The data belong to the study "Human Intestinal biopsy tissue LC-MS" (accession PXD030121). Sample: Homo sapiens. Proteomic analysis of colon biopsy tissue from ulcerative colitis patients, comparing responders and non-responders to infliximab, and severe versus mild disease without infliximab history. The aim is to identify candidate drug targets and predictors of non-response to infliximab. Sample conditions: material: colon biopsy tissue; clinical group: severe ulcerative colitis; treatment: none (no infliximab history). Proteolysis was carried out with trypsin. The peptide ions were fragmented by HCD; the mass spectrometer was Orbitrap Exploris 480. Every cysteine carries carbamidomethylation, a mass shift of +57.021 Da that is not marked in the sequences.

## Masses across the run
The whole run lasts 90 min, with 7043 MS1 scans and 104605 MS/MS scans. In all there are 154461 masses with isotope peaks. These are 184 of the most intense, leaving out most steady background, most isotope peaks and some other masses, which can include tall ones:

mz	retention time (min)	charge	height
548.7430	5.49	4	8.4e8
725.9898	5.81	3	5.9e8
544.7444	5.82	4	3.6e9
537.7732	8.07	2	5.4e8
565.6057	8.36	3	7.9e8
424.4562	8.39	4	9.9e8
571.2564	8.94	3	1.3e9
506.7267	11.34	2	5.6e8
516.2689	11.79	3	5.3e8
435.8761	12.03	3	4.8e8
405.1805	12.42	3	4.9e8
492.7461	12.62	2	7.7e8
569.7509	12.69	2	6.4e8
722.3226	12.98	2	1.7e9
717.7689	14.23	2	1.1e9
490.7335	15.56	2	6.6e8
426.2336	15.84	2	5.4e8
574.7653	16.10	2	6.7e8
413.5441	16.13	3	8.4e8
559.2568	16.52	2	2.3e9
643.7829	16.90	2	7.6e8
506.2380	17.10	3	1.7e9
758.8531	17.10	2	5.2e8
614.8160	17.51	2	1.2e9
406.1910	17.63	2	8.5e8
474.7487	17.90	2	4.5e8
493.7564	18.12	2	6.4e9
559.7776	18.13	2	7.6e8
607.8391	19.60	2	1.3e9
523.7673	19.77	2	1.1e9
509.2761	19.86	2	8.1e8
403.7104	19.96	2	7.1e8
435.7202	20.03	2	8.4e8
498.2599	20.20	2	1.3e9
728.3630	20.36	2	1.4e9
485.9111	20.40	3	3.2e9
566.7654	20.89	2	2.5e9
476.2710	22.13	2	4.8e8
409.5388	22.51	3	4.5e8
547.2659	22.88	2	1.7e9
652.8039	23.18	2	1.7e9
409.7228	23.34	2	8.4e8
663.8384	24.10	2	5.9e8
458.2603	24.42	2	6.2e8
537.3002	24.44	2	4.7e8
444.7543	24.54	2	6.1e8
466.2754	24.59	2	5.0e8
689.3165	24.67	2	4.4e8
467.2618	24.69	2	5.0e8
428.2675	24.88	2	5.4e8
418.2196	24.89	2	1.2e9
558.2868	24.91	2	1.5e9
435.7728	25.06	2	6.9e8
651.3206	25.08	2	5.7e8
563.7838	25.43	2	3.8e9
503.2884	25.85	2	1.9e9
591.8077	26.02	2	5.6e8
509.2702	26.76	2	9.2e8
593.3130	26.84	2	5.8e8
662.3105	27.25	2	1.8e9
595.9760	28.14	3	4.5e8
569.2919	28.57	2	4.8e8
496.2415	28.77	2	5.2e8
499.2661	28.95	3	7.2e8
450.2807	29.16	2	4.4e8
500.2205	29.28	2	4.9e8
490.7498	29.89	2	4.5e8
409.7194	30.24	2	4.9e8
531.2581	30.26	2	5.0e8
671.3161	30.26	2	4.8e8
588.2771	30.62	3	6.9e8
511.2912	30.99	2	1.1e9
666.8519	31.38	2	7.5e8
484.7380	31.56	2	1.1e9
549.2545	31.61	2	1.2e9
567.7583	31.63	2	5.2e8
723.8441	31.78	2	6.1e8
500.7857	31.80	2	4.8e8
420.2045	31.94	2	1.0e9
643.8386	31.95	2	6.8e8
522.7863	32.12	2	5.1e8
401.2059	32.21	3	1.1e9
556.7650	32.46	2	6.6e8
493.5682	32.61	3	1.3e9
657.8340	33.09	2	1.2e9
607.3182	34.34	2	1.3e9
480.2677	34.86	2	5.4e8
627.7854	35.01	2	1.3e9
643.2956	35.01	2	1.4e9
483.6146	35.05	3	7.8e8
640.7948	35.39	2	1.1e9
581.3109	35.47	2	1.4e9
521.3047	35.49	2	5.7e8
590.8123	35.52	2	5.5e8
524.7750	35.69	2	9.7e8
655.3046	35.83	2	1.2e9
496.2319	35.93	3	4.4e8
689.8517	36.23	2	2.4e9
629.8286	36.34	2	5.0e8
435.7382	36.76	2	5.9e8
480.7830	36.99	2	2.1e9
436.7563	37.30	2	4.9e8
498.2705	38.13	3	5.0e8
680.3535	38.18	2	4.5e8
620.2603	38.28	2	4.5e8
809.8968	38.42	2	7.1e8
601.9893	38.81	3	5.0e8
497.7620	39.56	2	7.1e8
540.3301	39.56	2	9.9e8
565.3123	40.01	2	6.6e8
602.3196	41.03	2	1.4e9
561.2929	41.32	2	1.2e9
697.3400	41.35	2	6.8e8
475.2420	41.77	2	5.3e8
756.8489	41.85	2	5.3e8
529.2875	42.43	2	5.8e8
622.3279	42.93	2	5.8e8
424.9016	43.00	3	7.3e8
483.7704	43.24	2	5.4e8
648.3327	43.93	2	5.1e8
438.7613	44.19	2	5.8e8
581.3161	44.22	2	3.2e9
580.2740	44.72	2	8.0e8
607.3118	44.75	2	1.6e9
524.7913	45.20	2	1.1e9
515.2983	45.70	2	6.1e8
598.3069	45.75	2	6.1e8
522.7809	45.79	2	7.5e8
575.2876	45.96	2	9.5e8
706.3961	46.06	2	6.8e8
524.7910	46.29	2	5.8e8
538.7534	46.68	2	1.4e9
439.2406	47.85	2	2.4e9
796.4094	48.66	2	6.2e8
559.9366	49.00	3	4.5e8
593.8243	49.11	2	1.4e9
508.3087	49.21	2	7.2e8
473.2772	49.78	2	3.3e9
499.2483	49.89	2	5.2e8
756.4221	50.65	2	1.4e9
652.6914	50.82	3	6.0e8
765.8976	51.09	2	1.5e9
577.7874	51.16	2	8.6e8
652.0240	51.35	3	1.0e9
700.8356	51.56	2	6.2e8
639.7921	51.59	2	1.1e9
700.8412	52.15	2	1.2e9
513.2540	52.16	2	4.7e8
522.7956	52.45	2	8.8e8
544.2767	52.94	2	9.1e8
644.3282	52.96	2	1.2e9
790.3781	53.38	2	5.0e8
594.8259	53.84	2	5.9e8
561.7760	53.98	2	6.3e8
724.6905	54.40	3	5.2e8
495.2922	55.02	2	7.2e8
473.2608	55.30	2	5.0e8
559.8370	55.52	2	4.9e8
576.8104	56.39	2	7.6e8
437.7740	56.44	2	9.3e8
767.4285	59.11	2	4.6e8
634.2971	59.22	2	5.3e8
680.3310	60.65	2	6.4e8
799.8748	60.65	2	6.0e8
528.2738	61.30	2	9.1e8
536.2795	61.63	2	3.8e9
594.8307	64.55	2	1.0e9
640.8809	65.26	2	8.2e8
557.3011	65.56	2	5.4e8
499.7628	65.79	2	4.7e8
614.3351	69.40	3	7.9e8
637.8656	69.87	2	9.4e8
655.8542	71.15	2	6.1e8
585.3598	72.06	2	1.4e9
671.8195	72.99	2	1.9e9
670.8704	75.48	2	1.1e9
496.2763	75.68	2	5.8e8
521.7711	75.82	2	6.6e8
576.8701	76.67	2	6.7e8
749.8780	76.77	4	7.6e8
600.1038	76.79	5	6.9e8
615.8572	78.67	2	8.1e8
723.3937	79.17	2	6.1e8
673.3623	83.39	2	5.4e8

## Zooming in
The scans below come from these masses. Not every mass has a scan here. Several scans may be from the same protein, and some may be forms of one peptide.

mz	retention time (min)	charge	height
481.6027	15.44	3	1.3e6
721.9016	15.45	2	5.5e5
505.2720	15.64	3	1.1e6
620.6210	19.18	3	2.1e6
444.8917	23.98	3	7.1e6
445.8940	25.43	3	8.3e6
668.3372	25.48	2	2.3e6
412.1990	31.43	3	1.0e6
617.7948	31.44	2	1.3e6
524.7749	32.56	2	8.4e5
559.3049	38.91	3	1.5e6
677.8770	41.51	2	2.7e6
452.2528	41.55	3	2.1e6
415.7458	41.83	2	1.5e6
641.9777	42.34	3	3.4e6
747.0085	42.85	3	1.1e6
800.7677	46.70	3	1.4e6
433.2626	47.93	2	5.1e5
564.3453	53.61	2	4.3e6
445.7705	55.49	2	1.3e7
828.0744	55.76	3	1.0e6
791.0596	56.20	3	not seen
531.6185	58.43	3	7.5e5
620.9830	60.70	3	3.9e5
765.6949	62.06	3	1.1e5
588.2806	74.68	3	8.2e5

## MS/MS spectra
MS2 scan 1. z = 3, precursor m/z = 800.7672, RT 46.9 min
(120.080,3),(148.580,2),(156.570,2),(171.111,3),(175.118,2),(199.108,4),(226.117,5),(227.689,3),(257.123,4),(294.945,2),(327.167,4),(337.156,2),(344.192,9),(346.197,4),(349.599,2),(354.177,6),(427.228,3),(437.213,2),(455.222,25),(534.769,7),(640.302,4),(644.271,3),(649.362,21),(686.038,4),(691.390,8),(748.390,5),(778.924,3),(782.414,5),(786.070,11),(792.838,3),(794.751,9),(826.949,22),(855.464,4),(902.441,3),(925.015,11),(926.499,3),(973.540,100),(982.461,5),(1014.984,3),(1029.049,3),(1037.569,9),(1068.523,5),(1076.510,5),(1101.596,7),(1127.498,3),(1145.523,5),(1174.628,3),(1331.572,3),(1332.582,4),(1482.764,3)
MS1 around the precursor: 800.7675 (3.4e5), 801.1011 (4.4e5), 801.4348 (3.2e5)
Sequence: TPQQPPVPPQRPMAALPPPPAGR
How sure: highly likely
From: Lymphocyte cytosolic protein 2 (LCP2, Q13094)
Peak identities: 171.111: a2, 175.118: y1, 199.108: b2, 226.117: int PQ, 257.123: int QQ, 327.167: b3, 346.197: y7^2, 354.177: int PQQ, 427.228: a4, 437.213: b4-18, 455.222: b4, 691.390: y7, 748.390: b7, 794.751: precursor-18^3, 826.949: y16^2, 855.464: b16^2, 925.015: y18^2, 973.540: y19^2, 1029.049: y20-17^2, 1037.569: y20^2, 1101.596: y21^2, 1174.628: y12

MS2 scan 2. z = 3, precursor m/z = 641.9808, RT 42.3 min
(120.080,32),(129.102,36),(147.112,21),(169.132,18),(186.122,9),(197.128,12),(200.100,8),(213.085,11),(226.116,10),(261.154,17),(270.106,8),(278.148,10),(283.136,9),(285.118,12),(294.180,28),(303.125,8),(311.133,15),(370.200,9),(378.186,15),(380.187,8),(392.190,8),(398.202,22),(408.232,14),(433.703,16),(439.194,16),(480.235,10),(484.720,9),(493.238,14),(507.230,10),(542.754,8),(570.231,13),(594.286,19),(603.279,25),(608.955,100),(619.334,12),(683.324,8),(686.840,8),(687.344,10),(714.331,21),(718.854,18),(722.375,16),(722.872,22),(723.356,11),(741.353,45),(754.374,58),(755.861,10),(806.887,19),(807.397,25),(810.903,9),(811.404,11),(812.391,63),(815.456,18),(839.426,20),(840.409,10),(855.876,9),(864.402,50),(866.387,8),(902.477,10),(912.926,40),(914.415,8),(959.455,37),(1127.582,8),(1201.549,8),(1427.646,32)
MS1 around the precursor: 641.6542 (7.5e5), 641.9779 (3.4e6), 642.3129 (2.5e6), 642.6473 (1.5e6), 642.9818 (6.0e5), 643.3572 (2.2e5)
Sequence: VPDGKPENQFAFNGEFK
How sure: almost certain
From: Inorganic pyrophosphatase 2, mitochondrial (PPA2, Q9H2U2)
Peak identities: 120.080: imm. F, 129.102: y1-18, 147.112: y1, 169.132: a2, 197.128: b2, 270.106: int PDG, 294.180: y2, 398.202: int PDGK, 480.235: y8^2, 594.286: y5, 608.955: y16^3, 714.331: y12^2, 741.353: y6, 806.887: y14^2, 812.391: y7, 864.402: y15^2, 912.926: y16^2, 959.455: y8, 1201.549: y10, 1427.646: y12

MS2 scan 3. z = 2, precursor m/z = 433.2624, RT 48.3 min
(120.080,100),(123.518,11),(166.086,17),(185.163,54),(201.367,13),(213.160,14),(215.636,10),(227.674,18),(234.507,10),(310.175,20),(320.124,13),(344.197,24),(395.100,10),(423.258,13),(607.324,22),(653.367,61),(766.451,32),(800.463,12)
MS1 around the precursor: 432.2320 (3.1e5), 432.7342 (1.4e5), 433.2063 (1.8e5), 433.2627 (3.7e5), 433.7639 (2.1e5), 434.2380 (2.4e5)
Sequence: VLMVLYK
How sure: almost certain
From: Lymphocyte cytosolic protein 2 (LCP2, Q13094)
Peak identities: 185.163: a2, 213.160: b2, 310.175: y2, 344.197: b3, 423.258: y3, 653.367: y5, 766.451: y6

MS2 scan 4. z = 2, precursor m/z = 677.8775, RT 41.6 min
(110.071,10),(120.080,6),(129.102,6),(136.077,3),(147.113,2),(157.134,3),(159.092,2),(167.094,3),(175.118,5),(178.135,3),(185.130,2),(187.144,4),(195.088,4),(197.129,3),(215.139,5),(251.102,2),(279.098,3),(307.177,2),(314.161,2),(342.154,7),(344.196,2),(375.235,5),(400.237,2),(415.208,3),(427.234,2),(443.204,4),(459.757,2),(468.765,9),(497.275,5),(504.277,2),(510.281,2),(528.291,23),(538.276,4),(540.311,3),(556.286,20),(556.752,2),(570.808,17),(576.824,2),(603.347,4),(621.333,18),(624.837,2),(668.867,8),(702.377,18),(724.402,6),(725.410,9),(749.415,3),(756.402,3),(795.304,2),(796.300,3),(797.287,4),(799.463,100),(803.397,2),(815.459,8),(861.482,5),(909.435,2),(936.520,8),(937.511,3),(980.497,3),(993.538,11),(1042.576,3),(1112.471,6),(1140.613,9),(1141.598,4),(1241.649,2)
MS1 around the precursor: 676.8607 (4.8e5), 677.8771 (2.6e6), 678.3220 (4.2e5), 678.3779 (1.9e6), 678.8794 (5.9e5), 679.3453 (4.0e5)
Sequence: ITFGHPVVESLR
How sure: almost certain
From: Ribulose-phosphate 3-epimerase (RPE, Q96AT9) (or a close relative)
Peak identities: 110.071: imm. H, 120.080: imm. F, 167.094: int GH-28, 175.118: y1, 187.144: a2, 195.088: int GH, 197.129: b2-18, 215.139: b2, 342.154: int FGH, 344.196: b3-18, 375.235: y3, 400.237: y7^2, 443.204: int TFGH, 459.757: y8-18^2, 468.765: y8^2, 497.275: y9^2, 504.277: y4, 528.291: a5, 538.276: b5-18, 556.286: b5, 570.808: y10^2, 603.347: y5, 621.333: y11^2, 668.867: precursor-18^2, 799.463: y7, 936.520: y8, 993.538: y9, 1140.613: y10, 1241.649: y11

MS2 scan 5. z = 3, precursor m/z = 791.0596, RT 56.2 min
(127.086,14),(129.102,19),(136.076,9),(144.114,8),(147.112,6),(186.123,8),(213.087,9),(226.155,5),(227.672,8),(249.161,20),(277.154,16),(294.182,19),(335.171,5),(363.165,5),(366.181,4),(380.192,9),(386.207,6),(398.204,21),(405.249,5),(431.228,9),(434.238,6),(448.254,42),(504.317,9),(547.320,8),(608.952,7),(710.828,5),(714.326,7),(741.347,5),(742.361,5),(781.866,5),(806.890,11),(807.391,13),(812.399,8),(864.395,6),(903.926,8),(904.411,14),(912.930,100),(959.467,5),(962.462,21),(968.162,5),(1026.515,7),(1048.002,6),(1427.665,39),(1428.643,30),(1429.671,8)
Relative to scan 2, the neutral mass is about 447.24 Da heavier. Recurring here: that scan's y6, y7, y8, y12, y12^2, y14^2, y15^2 and y16^2.
Sequence: LYK[+43.0058]VPDGKPENQFAFNGEFK
How sure: highly likely
From: Inorganic pyrophosphatase 2, mitochondrial (PPA2, Q9H2U2)
Peak identities: 129.102: y1-18, 136.076: imm. Y, 147.112: y1, 186.123: int GK, 213.087: int PD, 226.155: int KP, 249.161: a2, 277.154: b2, 294.182: y2, 335.171: int YK[+43.0058], 366.181: int FAF, 398.204: int PDGK, 431.228: b3-17, 434.238: int YK[+43.0058]V, 448.254: b3, 547.320: b4, 714.326: y12^2, 741.347: y6, 806.890: y14^2, 807.391: b14-17^2, 812.399: y7, 864.395: y15^2, 903.926: y16-18^2, 904.411: y16-17^2, 912.930: y16^2, 959.467: y8, 962.462: y17^2, 1048.002: y18^2, 1427.665: y12

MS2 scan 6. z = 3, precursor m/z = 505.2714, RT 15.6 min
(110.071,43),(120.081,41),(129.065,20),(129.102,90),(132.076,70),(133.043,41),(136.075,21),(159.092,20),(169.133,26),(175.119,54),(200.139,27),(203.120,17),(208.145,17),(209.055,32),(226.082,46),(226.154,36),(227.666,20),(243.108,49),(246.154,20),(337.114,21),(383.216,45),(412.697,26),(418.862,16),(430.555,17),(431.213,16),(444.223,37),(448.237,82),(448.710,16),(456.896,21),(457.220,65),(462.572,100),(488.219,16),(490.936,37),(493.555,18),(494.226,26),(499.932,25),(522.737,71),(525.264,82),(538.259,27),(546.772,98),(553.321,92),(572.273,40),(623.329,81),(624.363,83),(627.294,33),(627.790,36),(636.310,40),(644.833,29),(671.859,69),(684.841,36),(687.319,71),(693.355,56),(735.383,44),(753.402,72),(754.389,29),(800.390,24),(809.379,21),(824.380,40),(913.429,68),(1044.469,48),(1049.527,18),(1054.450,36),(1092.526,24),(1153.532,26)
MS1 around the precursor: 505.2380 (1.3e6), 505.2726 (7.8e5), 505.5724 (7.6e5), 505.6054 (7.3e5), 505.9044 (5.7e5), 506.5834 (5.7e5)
Sequence: KPPVPK[+43.0058]HGWGPDR
How sure: more likely than not
From: Lymphocyte cytosolic protein 2 (LCP2, Q13094), if the peptide is right
Peak identities: 110.071: imm. H, 159.092: imm. W, 175.119: y1, 208.145: b2-18, 226.154: b2, 412.697: y7^2, 444.223: y4, 462.572: y12^3, 538.259: y9-17^2, 546.772: y9^2, 636.310: y11-17^2, 644.833: y11^2, 684.841: y12-17^2, 687.319: y6, 693.355: y12^2, 824.380: y7, 1092.526: y9

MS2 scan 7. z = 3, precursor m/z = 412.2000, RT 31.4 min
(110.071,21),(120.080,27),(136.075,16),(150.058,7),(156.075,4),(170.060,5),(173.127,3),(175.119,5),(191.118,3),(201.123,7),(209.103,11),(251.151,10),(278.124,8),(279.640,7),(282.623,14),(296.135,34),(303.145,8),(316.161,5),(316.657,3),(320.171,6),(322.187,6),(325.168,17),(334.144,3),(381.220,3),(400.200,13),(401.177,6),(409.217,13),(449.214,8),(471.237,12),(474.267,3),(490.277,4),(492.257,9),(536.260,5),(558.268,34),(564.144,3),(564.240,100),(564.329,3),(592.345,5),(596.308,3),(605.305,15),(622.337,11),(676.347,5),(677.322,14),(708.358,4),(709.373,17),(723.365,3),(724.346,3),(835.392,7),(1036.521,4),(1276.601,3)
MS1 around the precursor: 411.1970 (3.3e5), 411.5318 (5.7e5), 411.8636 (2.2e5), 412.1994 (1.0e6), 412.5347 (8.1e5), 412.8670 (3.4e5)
Sequence: YREDLSAHLM
How sure: almost certain
From: Proteasome subunit beta type-9 (PSMB9, P28065)
Peak identities: 110.071: imm. H, 136.075: imm. Y, 150.058: y1, 173.127: int LS-28, 201.123: int LS, 209.103: int AH, 251.151: int HL, 278.124: int SAH-18, 279.640: y5^2, 282.623: b4^2, 296.135: int SAH, 303.145: b2-17, 320.171: b2, 322.187: int AHL, 400.200: y3, 401.177: int RED, 409.217: int LSAH, 449.214: b3, 471.237: y4, 536.260: y9^2, 558.268: y5, 564.240: b4, 677.322: b5, 835.392: b7

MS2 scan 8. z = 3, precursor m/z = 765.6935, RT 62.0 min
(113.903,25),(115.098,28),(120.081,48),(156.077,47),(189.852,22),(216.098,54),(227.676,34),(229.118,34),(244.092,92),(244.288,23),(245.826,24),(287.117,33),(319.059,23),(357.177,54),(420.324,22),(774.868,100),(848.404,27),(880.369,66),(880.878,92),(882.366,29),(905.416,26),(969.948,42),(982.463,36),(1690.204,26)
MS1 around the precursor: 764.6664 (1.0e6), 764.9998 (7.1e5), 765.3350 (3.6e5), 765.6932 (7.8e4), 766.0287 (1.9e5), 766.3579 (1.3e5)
Sequence: NELENFPLNTIQHCQAVMH
How sure: almost certain
From: Epidermal growth factor receptor kinase substrate 8 (EPS8, Q12929)
Peak identities: 120.081: imm. F, 156.077: y1, 216.098: a2, 229.118: y4^2, 244.092: b2, 287.117: y2, 357.177: b3, 774.868: y13^2, 848.404: y14^2, 882.366: y7, 905.416: y15^2, 969.948: y16^2

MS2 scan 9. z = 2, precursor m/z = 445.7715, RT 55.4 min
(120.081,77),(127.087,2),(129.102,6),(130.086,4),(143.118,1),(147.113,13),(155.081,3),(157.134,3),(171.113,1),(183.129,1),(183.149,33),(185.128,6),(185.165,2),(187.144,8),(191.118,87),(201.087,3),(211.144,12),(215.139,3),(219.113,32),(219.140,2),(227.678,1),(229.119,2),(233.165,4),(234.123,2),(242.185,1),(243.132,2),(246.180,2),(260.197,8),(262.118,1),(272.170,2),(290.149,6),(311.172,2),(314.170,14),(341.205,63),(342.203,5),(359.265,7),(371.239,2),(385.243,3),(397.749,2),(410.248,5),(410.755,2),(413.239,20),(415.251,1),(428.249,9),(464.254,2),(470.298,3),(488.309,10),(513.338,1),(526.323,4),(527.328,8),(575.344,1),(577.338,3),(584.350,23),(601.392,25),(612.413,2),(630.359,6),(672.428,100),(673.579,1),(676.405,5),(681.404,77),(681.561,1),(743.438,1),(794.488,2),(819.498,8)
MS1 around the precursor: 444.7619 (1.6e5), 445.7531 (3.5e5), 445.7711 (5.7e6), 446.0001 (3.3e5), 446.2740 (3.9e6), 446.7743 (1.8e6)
Sequence: AFALEVIK
How sure: almost certain
From: Inorganic pyrophosphatase 2, mitochondrial (PPA2, Q9H2U2)
Peak identities: 120.081: imm. F, 129.102: y1-18, 130.086: y1-17, 147.113: y1, 157.134: int AL-28, 185.128: int AL, 191.118: a2, 215.139: int LE-28, 219.113: b2, 229.119: int EV, 242.185: y2-18, 243.132: int LE, 260.197: y2, 290.149: b3, 314.170: int ALE, 342.203: int LEV, 359.265: y3, 410.248: y7^2, 413.239: int ALEV, 470.298: y4-18, 488.309: y4, 601.392: y5, 672.428: y6, 819.498: y7

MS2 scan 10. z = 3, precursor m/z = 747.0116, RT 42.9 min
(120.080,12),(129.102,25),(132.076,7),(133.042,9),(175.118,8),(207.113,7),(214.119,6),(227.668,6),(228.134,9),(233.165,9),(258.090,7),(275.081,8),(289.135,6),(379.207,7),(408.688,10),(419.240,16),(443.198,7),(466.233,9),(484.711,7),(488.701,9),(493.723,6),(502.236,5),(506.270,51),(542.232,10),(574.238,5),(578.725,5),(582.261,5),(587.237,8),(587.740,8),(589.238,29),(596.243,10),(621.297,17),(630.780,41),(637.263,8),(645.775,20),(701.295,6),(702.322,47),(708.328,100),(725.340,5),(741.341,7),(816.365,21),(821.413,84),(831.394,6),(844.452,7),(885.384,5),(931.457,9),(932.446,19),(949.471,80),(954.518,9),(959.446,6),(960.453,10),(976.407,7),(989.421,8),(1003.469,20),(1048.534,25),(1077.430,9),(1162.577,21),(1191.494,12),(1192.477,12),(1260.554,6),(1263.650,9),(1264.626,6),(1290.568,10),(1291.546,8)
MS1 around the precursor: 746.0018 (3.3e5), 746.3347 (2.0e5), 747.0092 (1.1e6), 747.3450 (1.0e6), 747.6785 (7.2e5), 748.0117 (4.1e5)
Sequence: KCN[+0.9840]GGAINCTNVQISDSPFR
How sure: highly likely
From: Inorganic pyrophosphatase 2, mitochondrial (PPA2, Q9H2U2)
Peak identities: 120.080: imm. F, 133.042: imm. C(cam), 175.118: y1, 214.119: int NV, 228.134: int IN, 275.081: int NC, 289.135: b2, 408.688: b8^2, 419.240: y3, 466.233: y8-18^2, 488.701: b9^2, 506.270: y4, 587.237: b11-18^2, 587.740: b11-17^2, 589.238: b6, 596.243: b11^2, 621.297: y5, 637.263: b12-17^2, 645.775: b12^2, 701.295: b13-17^2, 702.322: b7, 708.328: y6, 741.341: precursor-17^3, 816.365: b8, 821.413: y7, 931.457: y8-18, 932.446: y8-17, 949.471: y8, 976.407: b9, 1048.534: y9, 1077.430: b10, 1162.577: y10, 1191.494: b11, 1263.650: y11, 1290.568: b12

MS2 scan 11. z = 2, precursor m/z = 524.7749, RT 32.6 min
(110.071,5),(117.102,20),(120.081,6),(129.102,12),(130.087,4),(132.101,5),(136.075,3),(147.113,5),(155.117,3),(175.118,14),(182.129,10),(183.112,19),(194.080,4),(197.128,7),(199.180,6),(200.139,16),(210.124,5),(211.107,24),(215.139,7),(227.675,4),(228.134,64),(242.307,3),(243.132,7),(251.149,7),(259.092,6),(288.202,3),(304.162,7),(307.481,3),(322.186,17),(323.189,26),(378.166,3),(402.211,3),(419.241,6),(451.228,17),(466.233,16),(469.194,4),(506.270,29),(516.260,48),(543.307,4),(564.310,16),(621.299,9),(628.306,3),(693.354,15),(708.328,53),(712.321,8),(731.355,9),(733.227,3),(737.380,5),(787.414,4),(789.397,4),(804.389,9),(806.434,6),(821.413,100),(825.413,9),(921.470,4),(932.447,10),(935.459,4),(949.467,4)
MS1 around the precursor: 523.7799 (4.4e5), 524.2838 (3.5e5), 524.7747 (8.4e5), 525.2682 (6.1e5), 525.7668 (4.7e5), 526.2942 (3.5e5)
Relative to scan 10, this peptide measures about 1190.48 Da lighter. Recurring here: scan 10's y1, y3, y4, y5, y6, y7 and y8.
Sequence: VQISDSPFR
How sure: almost certain
From: Inorganic pyrophosphatase 2, mitochondrial (PPA2, Q9H2U2)
Peak identities: 120.081: imm. F, 175.118: y1, 200.139: a2, 210.124: b2-18, 211.107: b2-17, 228.134: b2, 322.186: y2, 402.211: y3-17, 419.241: y3, 466.233: y8-18^2, 506.270: y4, 516.260: precursor-17^2, 621.299: y5, 708.328: y6, 804.389: y7-17, 821.413: y7, 932.447: y8-17, 949.467: y8

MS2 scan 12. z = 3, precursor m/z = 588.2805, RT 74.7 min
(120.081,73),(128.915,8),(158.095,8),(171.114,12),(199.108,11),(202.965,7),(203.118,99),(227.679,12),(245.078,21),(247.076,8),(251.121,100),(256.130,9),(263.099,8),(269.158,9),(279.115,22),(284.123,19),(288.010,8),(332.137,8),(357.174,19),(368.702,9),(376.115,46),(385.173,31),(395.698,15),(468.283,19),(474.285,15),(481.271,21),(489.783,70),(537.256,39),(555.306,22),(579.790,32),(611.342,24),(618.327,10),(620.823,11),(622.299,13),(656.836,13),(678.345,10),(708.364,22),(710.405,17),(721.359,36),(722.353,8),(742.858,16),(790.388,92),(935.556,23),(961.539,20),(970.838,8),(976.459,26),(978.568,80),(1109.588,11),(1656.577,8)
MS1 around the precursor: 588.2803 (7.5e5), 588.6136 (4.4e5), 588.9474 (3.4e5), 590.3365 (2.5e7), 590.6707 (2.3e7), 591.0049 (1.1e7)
Sequence: FMEDMMPK[+43.0058]VHWLR
How sure: highly likely
From: Ribulose-phosphate 3-epimerase (RPE, Q96AT9) (or a close relative)
Peak identities: 120.081: imm. F, 158.095: y1-17, 245.078: int ED, 247.076: int DM, 251.121: a2, 269.158: int PK[+43.0058], 279.115: b2, 376.115: int MED, 474.285: y3, 481.271: y7-17^2, 489.783: y7^2, 555.306: y8^2, 611.342: y4, 620.823: y9^2, 678.345: y10^2, 710.405: y5, 742.858: y11^2, 961.539: y7-17, 978.568: y7, 1109.588: y8

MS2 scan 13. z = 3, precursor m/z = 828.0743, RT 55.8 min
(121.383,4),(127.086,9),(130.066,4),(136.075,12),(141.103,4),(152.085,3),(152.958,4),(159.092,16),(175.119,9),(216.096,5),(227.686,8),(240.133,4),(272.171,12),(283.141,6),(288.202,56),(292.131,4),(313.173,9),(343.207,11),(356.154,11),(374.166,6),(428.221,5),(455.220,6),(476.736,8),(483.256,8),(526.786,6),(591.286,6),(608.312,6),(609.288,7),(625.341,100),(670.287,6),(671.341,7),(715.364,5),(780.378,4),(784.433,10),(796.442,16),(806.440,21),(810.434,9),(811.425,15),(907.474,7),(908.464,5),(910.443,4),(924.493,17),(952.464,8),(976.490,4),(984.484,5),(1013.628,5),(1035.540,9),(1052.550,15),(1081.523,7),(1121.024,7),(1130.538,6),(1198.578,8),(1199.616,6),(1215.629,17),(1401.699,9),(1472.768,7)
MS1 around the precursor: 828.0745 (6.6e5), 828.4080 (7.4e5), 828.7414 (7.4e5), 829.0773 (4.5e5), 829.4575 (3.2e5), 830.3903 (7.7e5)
Sequence: ASQSVSSSYLAWYQQK[+43.0058]PGQAPR
How sure: highly likely
From: Immunoglobulin kappa variable 3-20 (IGKV3-20, P01619)
Peak identities: 136.075: imm. Y, 159.092: imm. W, 175.119: y1, 216.096: int SQ, 272.171: y2, 283.141: int PGQ, 292.131: int YQ, 313.173: y6^2, 343.207: y3, 356.154: b4-18, 374.166: b4, 428.221: int QQK[+43.0058], 455.220: b5-18, 526.786: y9^2, 591.286: int YQQK[+43.0058], 608.312: y10^2, 625.341: y6, 796.442: y7, 907.474: y8-17, 924.493: y8, 1035.540: y9-17, 1052.550: y9, 1081.523: b11, 1198.578: y10-17, 1215.629: y10, 1401.699: y11

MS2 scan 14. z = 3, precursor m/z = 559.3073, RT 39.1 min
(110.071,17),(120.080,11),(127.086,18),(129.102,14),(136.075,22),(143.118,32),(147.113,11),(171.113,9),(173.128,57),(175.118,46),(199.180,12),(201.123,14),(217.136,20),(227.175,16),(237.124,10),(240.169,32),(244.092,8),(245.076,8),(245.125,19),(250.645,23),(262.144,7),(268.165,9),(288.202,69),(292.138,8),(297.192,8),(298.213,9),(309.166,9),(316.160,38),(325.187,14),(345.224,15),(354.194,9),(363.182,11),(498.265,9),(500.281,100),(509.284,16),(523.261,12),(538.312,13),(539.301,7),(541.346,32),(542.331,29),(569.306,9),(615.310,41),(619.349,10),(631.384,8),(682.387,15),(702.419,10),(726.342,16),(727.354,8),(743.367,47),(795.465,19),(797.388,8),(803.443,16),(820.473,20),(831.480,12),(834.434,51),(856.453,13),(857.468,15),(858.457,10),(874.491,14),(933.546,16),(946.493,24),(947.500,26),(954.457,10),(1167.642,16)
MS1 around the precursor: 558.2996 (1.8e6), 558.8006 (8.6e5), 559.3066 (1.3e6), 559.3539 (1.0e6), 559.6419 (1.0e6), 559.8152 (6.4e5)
Sequence: TVK[+43.0058]HPTLLQDPDLR
How sure: highly likely
Alternative assignments: [+43.0058]-TVKHPTLLQDPDLR (less likely)
The site of the modification is ambiguous.
From: Sorting nexin-2 (SNX2, O60749)
Peak identities (best match): 110.071: imm. H, 173.128: a2, 175.118: y1, 199.180: int LL-28, 201.123: b2, 227.175: int LL, 244.092: int QD, 250.645: y4^2, 288.202: y2, 309.166: int K[+43.0058]H, 354.194: b6^2, 363.182: y6-18^2, 500.281: y4, 509.284: b4, 615.310: y5, 726.342: y6-17, 743.367: y6, 803.443: b7-17, 820.473: b7, 856.453: y7, 933.546: b8, 1167.642: y10

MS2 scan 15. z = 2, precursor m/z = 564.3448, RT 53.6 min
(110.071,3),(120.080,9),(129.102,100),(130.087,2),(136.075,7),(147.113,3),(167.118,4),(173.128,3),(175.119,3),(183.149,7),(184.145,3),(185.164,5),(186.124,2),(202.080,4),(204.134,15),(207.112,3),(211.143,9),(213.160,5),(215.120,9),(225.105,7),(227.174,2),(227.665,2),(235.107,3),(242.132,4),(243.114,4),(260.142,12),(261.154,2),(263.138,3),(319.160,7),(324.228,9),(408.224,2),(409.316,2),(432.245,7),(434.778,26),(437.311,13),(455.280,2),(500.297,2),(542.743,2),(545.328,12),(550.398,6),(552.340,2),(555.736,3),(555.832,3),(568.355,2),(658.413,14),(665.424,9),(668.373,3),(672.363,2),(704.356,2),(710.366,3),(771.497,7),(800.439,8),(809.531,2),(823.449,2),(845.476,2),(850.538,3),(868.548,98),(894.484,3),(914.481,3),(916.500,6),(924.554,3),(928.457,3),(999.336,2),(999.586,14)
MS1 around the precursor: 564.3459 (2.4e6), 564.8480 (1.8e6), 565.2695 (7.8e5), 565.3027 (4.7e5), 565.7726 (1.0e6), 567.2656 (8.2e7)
Sequence: KMPLLLIDGK
How sure: almost certain
From: Lymphocyte cytosolic protein 2 (LCP2, Q13094)
Peak identities: 129.102: y1-18, 130.087: y1-17, 147.113: y1, 183.149: int PL-28, 186.124: y2-18, 204.134: y2, 211.143: int PL, 227.174: int LL, 242.132: b2-18, 243.114: b2-17, 260.142: b2, 319.160: y3, 324.228: int PLL, 432.245: y4, 434.778: y8^2, 437.311: int PLLL, 500.297: y9^2, 545.328: y5, 550.398: int PLLLI, 555.832: precursor-17^2, 658.413: y6, 665.424: int PLLLID, 771.497: y7, 809.531: b7, 850.538: y8-18, 868.548: y8, 924.554: b8, 999.586: y9

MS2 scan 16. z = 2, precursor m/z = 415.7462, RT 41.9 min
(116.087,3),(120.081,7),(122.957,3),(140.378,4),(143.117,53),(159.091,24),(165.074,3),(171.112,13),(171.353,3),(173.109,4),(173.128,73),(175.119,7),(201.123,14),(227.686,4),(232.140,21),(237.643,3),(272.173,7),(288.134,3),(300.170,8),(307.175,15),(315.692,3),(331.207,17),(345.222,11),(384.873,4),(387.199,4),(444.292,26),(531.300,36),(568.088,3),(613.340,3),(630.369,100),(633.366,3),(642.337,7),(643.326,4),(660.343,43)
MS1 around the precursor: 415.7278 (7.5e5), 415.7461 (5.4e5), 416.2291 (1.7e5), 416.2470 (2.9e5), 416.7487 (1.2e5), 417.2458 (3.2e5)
Sequence: TVWLVGR
How sure: almost certain
From: NADPH:adrenodoxin oxidoreductase, mitochondrial (FDXR, P22570)
Peak identities: 159.091: imm. W, 173.128: a2, 175.119: y1, 201.123: b2, 232.140: y2, 272.173: int WL-28, 300.170: int WL, 307.175: y5-17^2, 315.692: y5^2, 331.207: y3, 387.199: b3, 444.292: y4, 613.340: y5-17, 630.369: y5

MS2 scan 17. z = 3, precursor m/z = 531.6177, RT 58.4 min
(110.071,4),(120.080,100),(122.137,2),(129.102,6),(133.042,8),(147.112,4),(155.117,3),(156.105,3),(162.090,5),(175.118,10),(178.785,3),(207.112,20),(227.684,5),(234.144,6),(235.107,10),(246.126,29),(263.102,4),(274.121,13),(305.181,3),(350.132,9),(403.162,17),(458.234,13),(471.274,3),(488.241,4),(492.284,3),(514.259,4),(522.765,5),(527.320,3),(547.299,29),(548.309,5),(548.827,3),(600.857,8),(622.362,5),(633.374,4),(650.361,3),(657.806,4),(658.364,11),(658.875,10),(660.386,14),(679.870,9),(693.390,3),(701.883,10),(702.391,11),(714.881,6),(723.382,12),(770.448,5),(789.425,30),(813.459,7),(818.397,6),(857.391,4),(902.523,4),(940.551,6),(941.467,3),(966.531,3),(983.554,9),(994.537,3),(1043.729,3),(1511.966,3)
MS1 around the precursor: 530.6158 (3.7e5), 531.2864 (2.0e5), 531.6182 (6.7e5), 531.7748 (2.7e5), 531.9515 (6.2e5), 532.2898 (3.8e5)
Sequence: FSDFLGLHSK[+43.0058]LASK
How sure: more likely than not
From: Sorting nexin-2 (SNX2, O60749), if the peptide is right
Peak identities: 110.071: imm. H, 120.080: imm. F, 129.102: y1-18, 147.112: y1, 207.112: a2, 234.144: y2, 235.107: b2, 263.102: int DF, 305.181: y3, 350.132: b3, 492.284: y9^2, 548.827: y10^2, 622.362: y11^2, 679.870: y12^2, 723.382: y13^2, 813.459: y7, 966.531: y9-17, 983.554: y9

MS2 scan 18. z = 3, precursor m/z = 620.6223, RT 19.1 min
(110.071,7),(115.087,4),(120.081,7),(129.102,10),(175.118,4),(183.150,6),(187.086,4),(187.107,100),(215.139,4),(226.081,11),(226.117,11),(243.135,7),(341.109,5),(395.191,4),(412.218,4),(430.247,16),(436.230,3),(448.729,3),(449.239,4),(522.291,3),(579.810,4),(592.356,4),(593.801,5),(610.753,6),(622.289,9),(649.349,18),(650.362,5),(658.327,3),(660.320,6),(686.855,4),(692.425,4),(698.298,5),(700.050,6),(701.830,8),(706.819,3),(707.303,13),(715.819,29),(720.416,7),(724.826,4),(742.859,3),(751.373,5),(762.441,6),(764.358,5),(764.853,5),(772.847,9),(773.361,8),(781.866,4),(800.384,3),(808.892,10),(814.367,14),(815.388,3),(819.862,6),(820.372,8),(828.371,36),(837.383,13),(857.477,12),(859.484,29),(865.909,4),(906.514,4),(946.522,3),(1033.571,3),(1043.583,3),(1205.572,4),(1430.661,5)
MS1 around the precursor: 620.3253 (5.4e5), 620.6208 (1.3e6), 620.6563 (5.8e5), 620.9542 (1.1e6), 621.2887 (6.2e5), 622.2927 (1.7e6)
Sequence: ENDEDDVHQRPLPQPA
How sure: almost certain
From: Lymphocyte cytosolic protein 2 (LCP2, Q13094)
Peak identities: 110.071: imm. H, 187.107: y2, 226.081: b2-18, 226.117: int PQ, 341.109: b3-18, 395.191: y4-17, 412.218: y4, 522.291: y9^2, 610.753: b10-18^2, 686.855: y12^2, 715.819: b12-18^2, 724.826: b12^2, 742.859: y13-17^2, 751.373: y13^2, 764.358: b13-18^2, 764.853: b13-18^2+i, 773.361: b13^2, 800.384: y14-17^2, 808.892: y14^2, 828.371: b14-18^2, 837.383: b14^2, 865.909: y15^2, 906.514: y8, 1043.583: y9

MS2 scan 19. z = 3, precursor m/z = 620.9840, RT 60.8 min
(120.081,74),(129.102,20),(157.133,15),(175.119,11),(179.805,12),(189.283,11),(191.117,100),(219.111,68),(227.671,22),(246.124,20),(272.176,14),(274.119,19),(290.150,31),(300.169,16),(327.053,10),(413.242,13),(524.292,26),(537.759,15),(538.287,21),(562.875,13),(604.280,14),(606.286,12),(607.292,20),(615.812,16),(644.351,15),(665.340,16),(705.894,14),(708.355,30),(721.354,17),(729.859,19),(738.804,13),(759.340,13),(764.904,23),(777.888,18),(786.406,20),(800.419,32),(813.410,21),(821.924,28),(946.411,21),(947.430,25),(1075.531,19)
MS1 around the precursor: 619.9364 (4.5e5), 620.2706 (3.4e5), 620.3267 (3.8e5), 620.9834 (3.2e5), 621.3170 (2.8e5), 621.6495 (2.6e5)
Sequence: AFALEVIK[+43.0058]STHQCWK
How sure: less likely
Alternative assignments: AFALEVIKSTHQCWK[+43.0058] (less likely)
The site of the modification is ambiguous.
From: Inorganic pyrophosphatase 2, mitochondrial (PPA2, Q9H2U2), if the peptide is right
Peak identities (best match): 120.081: imm. F, 129.102: y1-18, 191.117: a2, 219.111: b2, 290.150: b3, 413.242: int ALEV, 607.292: y9-17^2, 615.812: y9^2, 665.340: y10^2, 721.354: y11-17^2, 729.859: y11^2, 777.888: y12-17^2, 786.406: y12^2, 813.410: y13-17^2, 821.924: y13^2, 946.411: y7

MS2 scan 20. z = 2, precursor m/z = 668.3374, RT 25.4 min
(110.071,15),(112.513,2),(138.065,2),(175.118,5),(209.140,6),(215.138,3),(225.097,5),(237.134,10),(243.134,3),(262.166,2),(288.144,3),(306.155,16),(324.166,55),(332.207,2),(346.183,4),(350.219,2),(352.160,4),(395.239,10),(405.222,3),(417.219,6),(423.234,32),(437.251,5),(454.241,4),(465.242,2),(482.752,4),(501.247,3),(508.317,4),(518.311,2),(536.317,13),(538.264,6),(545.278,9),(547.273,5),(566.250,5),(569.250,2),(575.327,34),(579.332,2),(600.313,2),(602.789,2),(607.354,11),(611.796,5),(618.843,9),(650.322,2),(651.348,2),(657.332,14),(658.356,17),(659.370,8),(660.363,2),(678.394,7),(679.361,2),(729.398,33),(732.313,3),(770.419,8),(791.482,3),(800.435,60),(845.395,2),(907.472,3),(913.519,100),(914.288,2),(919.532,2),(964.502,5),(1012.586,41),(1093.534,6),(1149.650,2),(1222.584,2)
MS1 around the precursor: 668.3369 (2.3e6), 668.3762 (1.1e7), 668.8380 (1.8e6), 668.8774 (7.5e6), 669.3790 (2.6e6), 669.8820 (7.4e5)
Sequence: IEEGHIGVYYR
How sure: almost certain
From: Erlin-2 (ERLIN2, O94905)
Peak identities: 110.071: imm. H, 175.118: y1, 215.138: a2, 243.134: b2, 454.241: y7^2, 482.752: y8^2, 501.247: y3, 538.264: y9-18^2, 547.273: y9^2, 566.250: b5, 600.313: y4, 602.789: y10-18^2, 611.796: y10^2, 657.332: y5, 770.419: y6, 907.472: y7, 964.502: y8, 1093.534: y9, 1222.584: y10
Probable co-eluting peptide: VSHVLAALQAGNR (2+), giving 324.166: b3, 346.183: y3, 417.219: y4, 423.234: b4, 536.317: b5, 545.278: y5, 607.354: b6, 678.394: b7, 729.398: y7, 800.435: y8, 913.519: y9, 919.532: b9, 1012.586: y10, 1149.650: y11

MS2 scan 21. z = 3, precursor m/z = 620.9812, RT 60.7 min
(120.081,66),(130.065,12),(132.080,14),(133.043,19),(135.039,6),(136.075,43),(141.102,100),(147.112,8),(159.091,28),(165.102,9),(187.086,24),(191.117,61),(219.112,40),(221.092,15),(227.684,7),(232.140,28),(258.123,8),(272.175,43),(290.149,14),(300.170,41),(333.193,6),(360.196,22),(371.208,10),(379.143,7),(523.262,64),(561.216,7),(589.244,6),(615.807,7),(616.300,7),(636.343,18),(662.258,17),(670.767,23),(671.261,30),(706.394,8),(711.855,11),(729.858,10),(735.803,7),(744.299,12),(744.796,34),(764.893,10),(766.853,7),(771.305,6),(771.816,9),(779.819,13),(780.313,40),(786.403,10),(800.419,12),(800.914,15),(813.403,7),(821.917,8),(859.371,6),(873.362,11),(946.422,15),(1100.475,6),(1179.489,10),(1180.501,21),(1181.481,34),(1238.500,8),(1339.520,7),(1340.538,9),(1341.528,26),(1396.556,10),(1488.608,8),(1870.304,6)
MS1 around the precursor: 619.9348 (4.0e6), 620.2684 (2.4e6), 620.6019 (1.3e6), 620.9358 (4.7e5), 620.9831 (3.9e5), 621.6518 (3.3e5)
Relative to scan 9, the neutral mass is about 970.39 Da heavier. The peaks in common include scan 9's b2, b3 and y1.
Sequence: AFALEVIK[+43.0058]STHQCWK
How sure: highly likely
From: Inorganic pyrophosphatase 2, mitochondrial (PPA2, Q9H2U2)
Peak identities: 120.081: imm. F, 133.043: imm. C(cam), 147.112: y1, 159.091: imm. W, 191.117: a2, 219.112: b2, 290.149: b3, 333.193: y2, 615.807: y9^2, 729.858: y11^2, 764.893: b13^2, 786.403: y12^2, 813.403: y13-17^2, 821.917: y13^2, 859.371: y6, 946.422: y7, 1100.475: y8-17

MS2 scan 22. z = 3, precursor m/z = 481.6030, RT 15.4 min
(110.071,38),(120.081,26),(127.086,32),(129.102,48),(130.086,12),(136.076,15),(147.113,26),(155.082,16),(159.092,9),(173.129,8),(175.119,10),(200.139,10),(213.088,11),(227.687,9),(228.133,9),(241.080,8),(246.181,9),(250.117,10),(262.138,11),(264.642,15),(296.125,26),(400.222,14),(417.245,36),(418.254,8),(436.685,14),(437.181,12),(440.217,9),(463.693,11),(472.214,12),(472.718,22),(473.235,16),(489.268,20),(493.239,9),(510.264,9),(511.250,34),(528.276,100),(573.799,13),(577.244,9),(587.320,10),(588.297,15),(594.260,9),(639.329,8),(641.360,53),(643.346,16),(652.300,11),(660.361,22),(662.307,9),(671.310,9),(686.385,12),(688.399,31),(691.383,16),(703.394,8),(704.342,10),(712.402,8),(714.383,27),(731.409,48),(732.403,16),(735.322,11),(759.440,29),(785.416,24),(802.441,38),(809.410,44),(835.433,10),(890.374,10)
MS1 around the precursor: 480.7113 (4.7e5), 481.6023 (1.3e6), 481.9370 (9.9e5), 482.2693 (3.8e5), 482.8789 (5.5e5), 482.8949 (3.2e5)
Sequence: KAEAQIAAK[+43.0058]NLDK
How sure: highly likely
From: Aspartate aminotransferase, mitochondrial (GOT2, P00505)
Peak identities: 129.102: y1-18, 130.086: y1-17, 147.113: y1, 200.139: b2, 228.133: int NL, 262.138: y2, 264.642: b5^2, 400.222: b4, 489.268: y4, 510.264: b5-18, 511.250: b5-17, 528.276: b5, 641.360: b6, 643.346: y5-17, 660.361: y5, 712.402: b7, 714.383: y6-17, 731.409: y6, 785.416: y7-17, 802.441: y7

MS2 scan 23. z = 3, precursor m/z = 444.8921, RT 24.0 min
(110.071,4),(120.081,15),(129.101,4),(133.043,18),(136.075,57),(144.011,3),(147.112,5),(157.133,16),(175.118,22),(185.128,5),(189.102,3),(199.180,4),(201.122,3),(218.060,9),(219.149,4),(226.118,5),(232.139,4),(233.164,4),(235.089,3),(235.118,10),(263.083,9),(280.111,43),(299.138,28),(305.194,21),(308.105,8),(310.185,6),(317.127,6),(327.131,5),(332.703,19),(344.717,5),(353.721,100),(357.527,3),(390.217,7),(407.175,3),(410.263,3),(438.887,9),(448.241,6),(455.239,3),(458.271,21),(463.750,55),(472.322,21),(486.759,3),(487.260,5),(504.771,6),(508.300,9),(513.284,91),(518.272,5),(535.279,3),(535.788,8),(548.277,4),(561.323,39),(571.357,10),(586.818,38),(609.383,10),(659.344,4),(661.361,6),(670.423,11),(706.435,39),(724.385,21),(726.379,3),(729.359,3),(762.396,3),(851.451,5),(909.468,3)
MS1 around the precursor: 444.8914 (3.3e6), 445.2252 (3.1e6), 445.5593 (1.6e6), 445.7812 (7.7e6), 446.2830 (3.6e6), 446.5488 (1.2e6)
Sequence: CFVFDRPVHR
How sure: almost certain
From: Guanylate-binding protein 1 (GBP1, P32455)
Peak identities: 110.071: imm. H, 120.081: imm. F, 133.043: a1, 175.118: y1, 280.111: a2, 308.105: b2, 332.703: y5^2, 390.217: y6^2, 407.175: b3, 438.887: precursor-18^3, 455.239: y7-17^2, 463.750: y7^2, 504.771: y8-17^2, 508.300: y4, 513.284: y8^2, 518.272: int VFDR, 586.818: y9^2, 762.396: y6-17, 909.468: y7-17

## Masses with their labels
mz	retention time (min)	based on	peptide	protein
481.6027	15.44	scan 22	KAEAQIAAK[+43.0058]NLDK	GOT2
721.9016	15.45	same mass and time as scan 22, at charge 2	KAEAQIAAK[+43.0058]NLDK	GOT2
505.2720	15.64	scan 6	KPPVPK[+43.0058]HGWGPDR (uncertain)	LCP2, if the peptide is right
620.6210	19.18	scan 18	ENDEDDVHQRPLPQPA	LCP2
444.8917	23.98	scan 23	CFVFDRPVHR	GBP1
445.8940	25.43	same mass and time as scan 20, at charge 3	IEEGHIGVYYR	ERLIN2
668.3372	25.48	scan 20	IEEGHIGVYYR	ERLIN2
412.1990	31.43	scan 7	YREDLSAHLM	PSMB9
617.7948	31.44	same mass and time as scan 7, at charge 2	YREDLSAHLM	PSMB9
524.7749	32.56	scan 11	VQISDSPFR	PPA2
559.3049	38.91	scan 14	TVK[+43.0058]HPTLLQDPDLR (site uncertain)	SNX2
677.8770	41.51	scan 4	ITFGHPVVESLR	RPE (or a close relative)
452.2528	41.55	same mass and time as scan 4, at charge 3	ITFGHPVVESLR	RPE (or a close relative)
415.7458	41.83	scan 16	TVWLVGR	FDXR
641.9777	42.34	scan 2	VPDGKPENQFAFNGEFK	PPA2
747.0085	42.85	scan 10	KCN[+0.9840]GGAINCTNVQISDSPFR	PPA2
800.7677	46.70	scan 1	TPQQPPVPPQRPMAALPPPPAGR	LCP2
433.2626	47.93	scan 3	VLMVLYK	LCP2
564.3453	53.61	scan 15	KMPLLLIDGK	LCP2
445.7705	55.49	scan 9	AFALEVIK	PPA2
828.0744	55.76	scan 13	ASQSVSSSYLAWYQQK[+43.0058]PGQAPR	IGKV3-20
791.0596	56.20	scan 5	LYK[+43.0058]VPDGKPENQFAFNGEFK	PPA2
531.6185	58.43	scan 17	FSDFLGLHSK[+43.0058]LASK (uncertain)	SNX2, if the peptide is right
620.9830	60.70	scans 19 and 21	AFALEVIK[+43.0058]STHQCWK	PPA2
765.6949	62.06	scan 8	NELENFPLNTIQHCQAVMH	EPS8
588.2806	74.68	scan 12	FMEDMMPK[+43.0058]VHWLR	RPE (or a close relative)

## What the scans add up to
- Scans 1, 3, 15 and 18: 4 peptides of Lymphocyte cytosolic protein 2 (LCP2, Q13094). These scans cover residues 182-204, 318-333, 460-466 and 507-516 of its 533 residues. Scan 6 may belong here too.
- Scans 2, 5, 9, 10, 11 and 21: 6 peptides of Inorganic pyrophosphatase 2, mitochondrial (PPA2, Q9H2U2). These scans cover residues 240-259, 262-276 and 282-301 of its 334 residues. Scan 19 may belong here too.
- Scans 4 and 12: 2 peptides of Ribulose-phosphate 3-epimerase (RPE, Q96AT9). These scans cover residues 47-58 and 152-164 of its 228 residues. Each could also come from a close relative.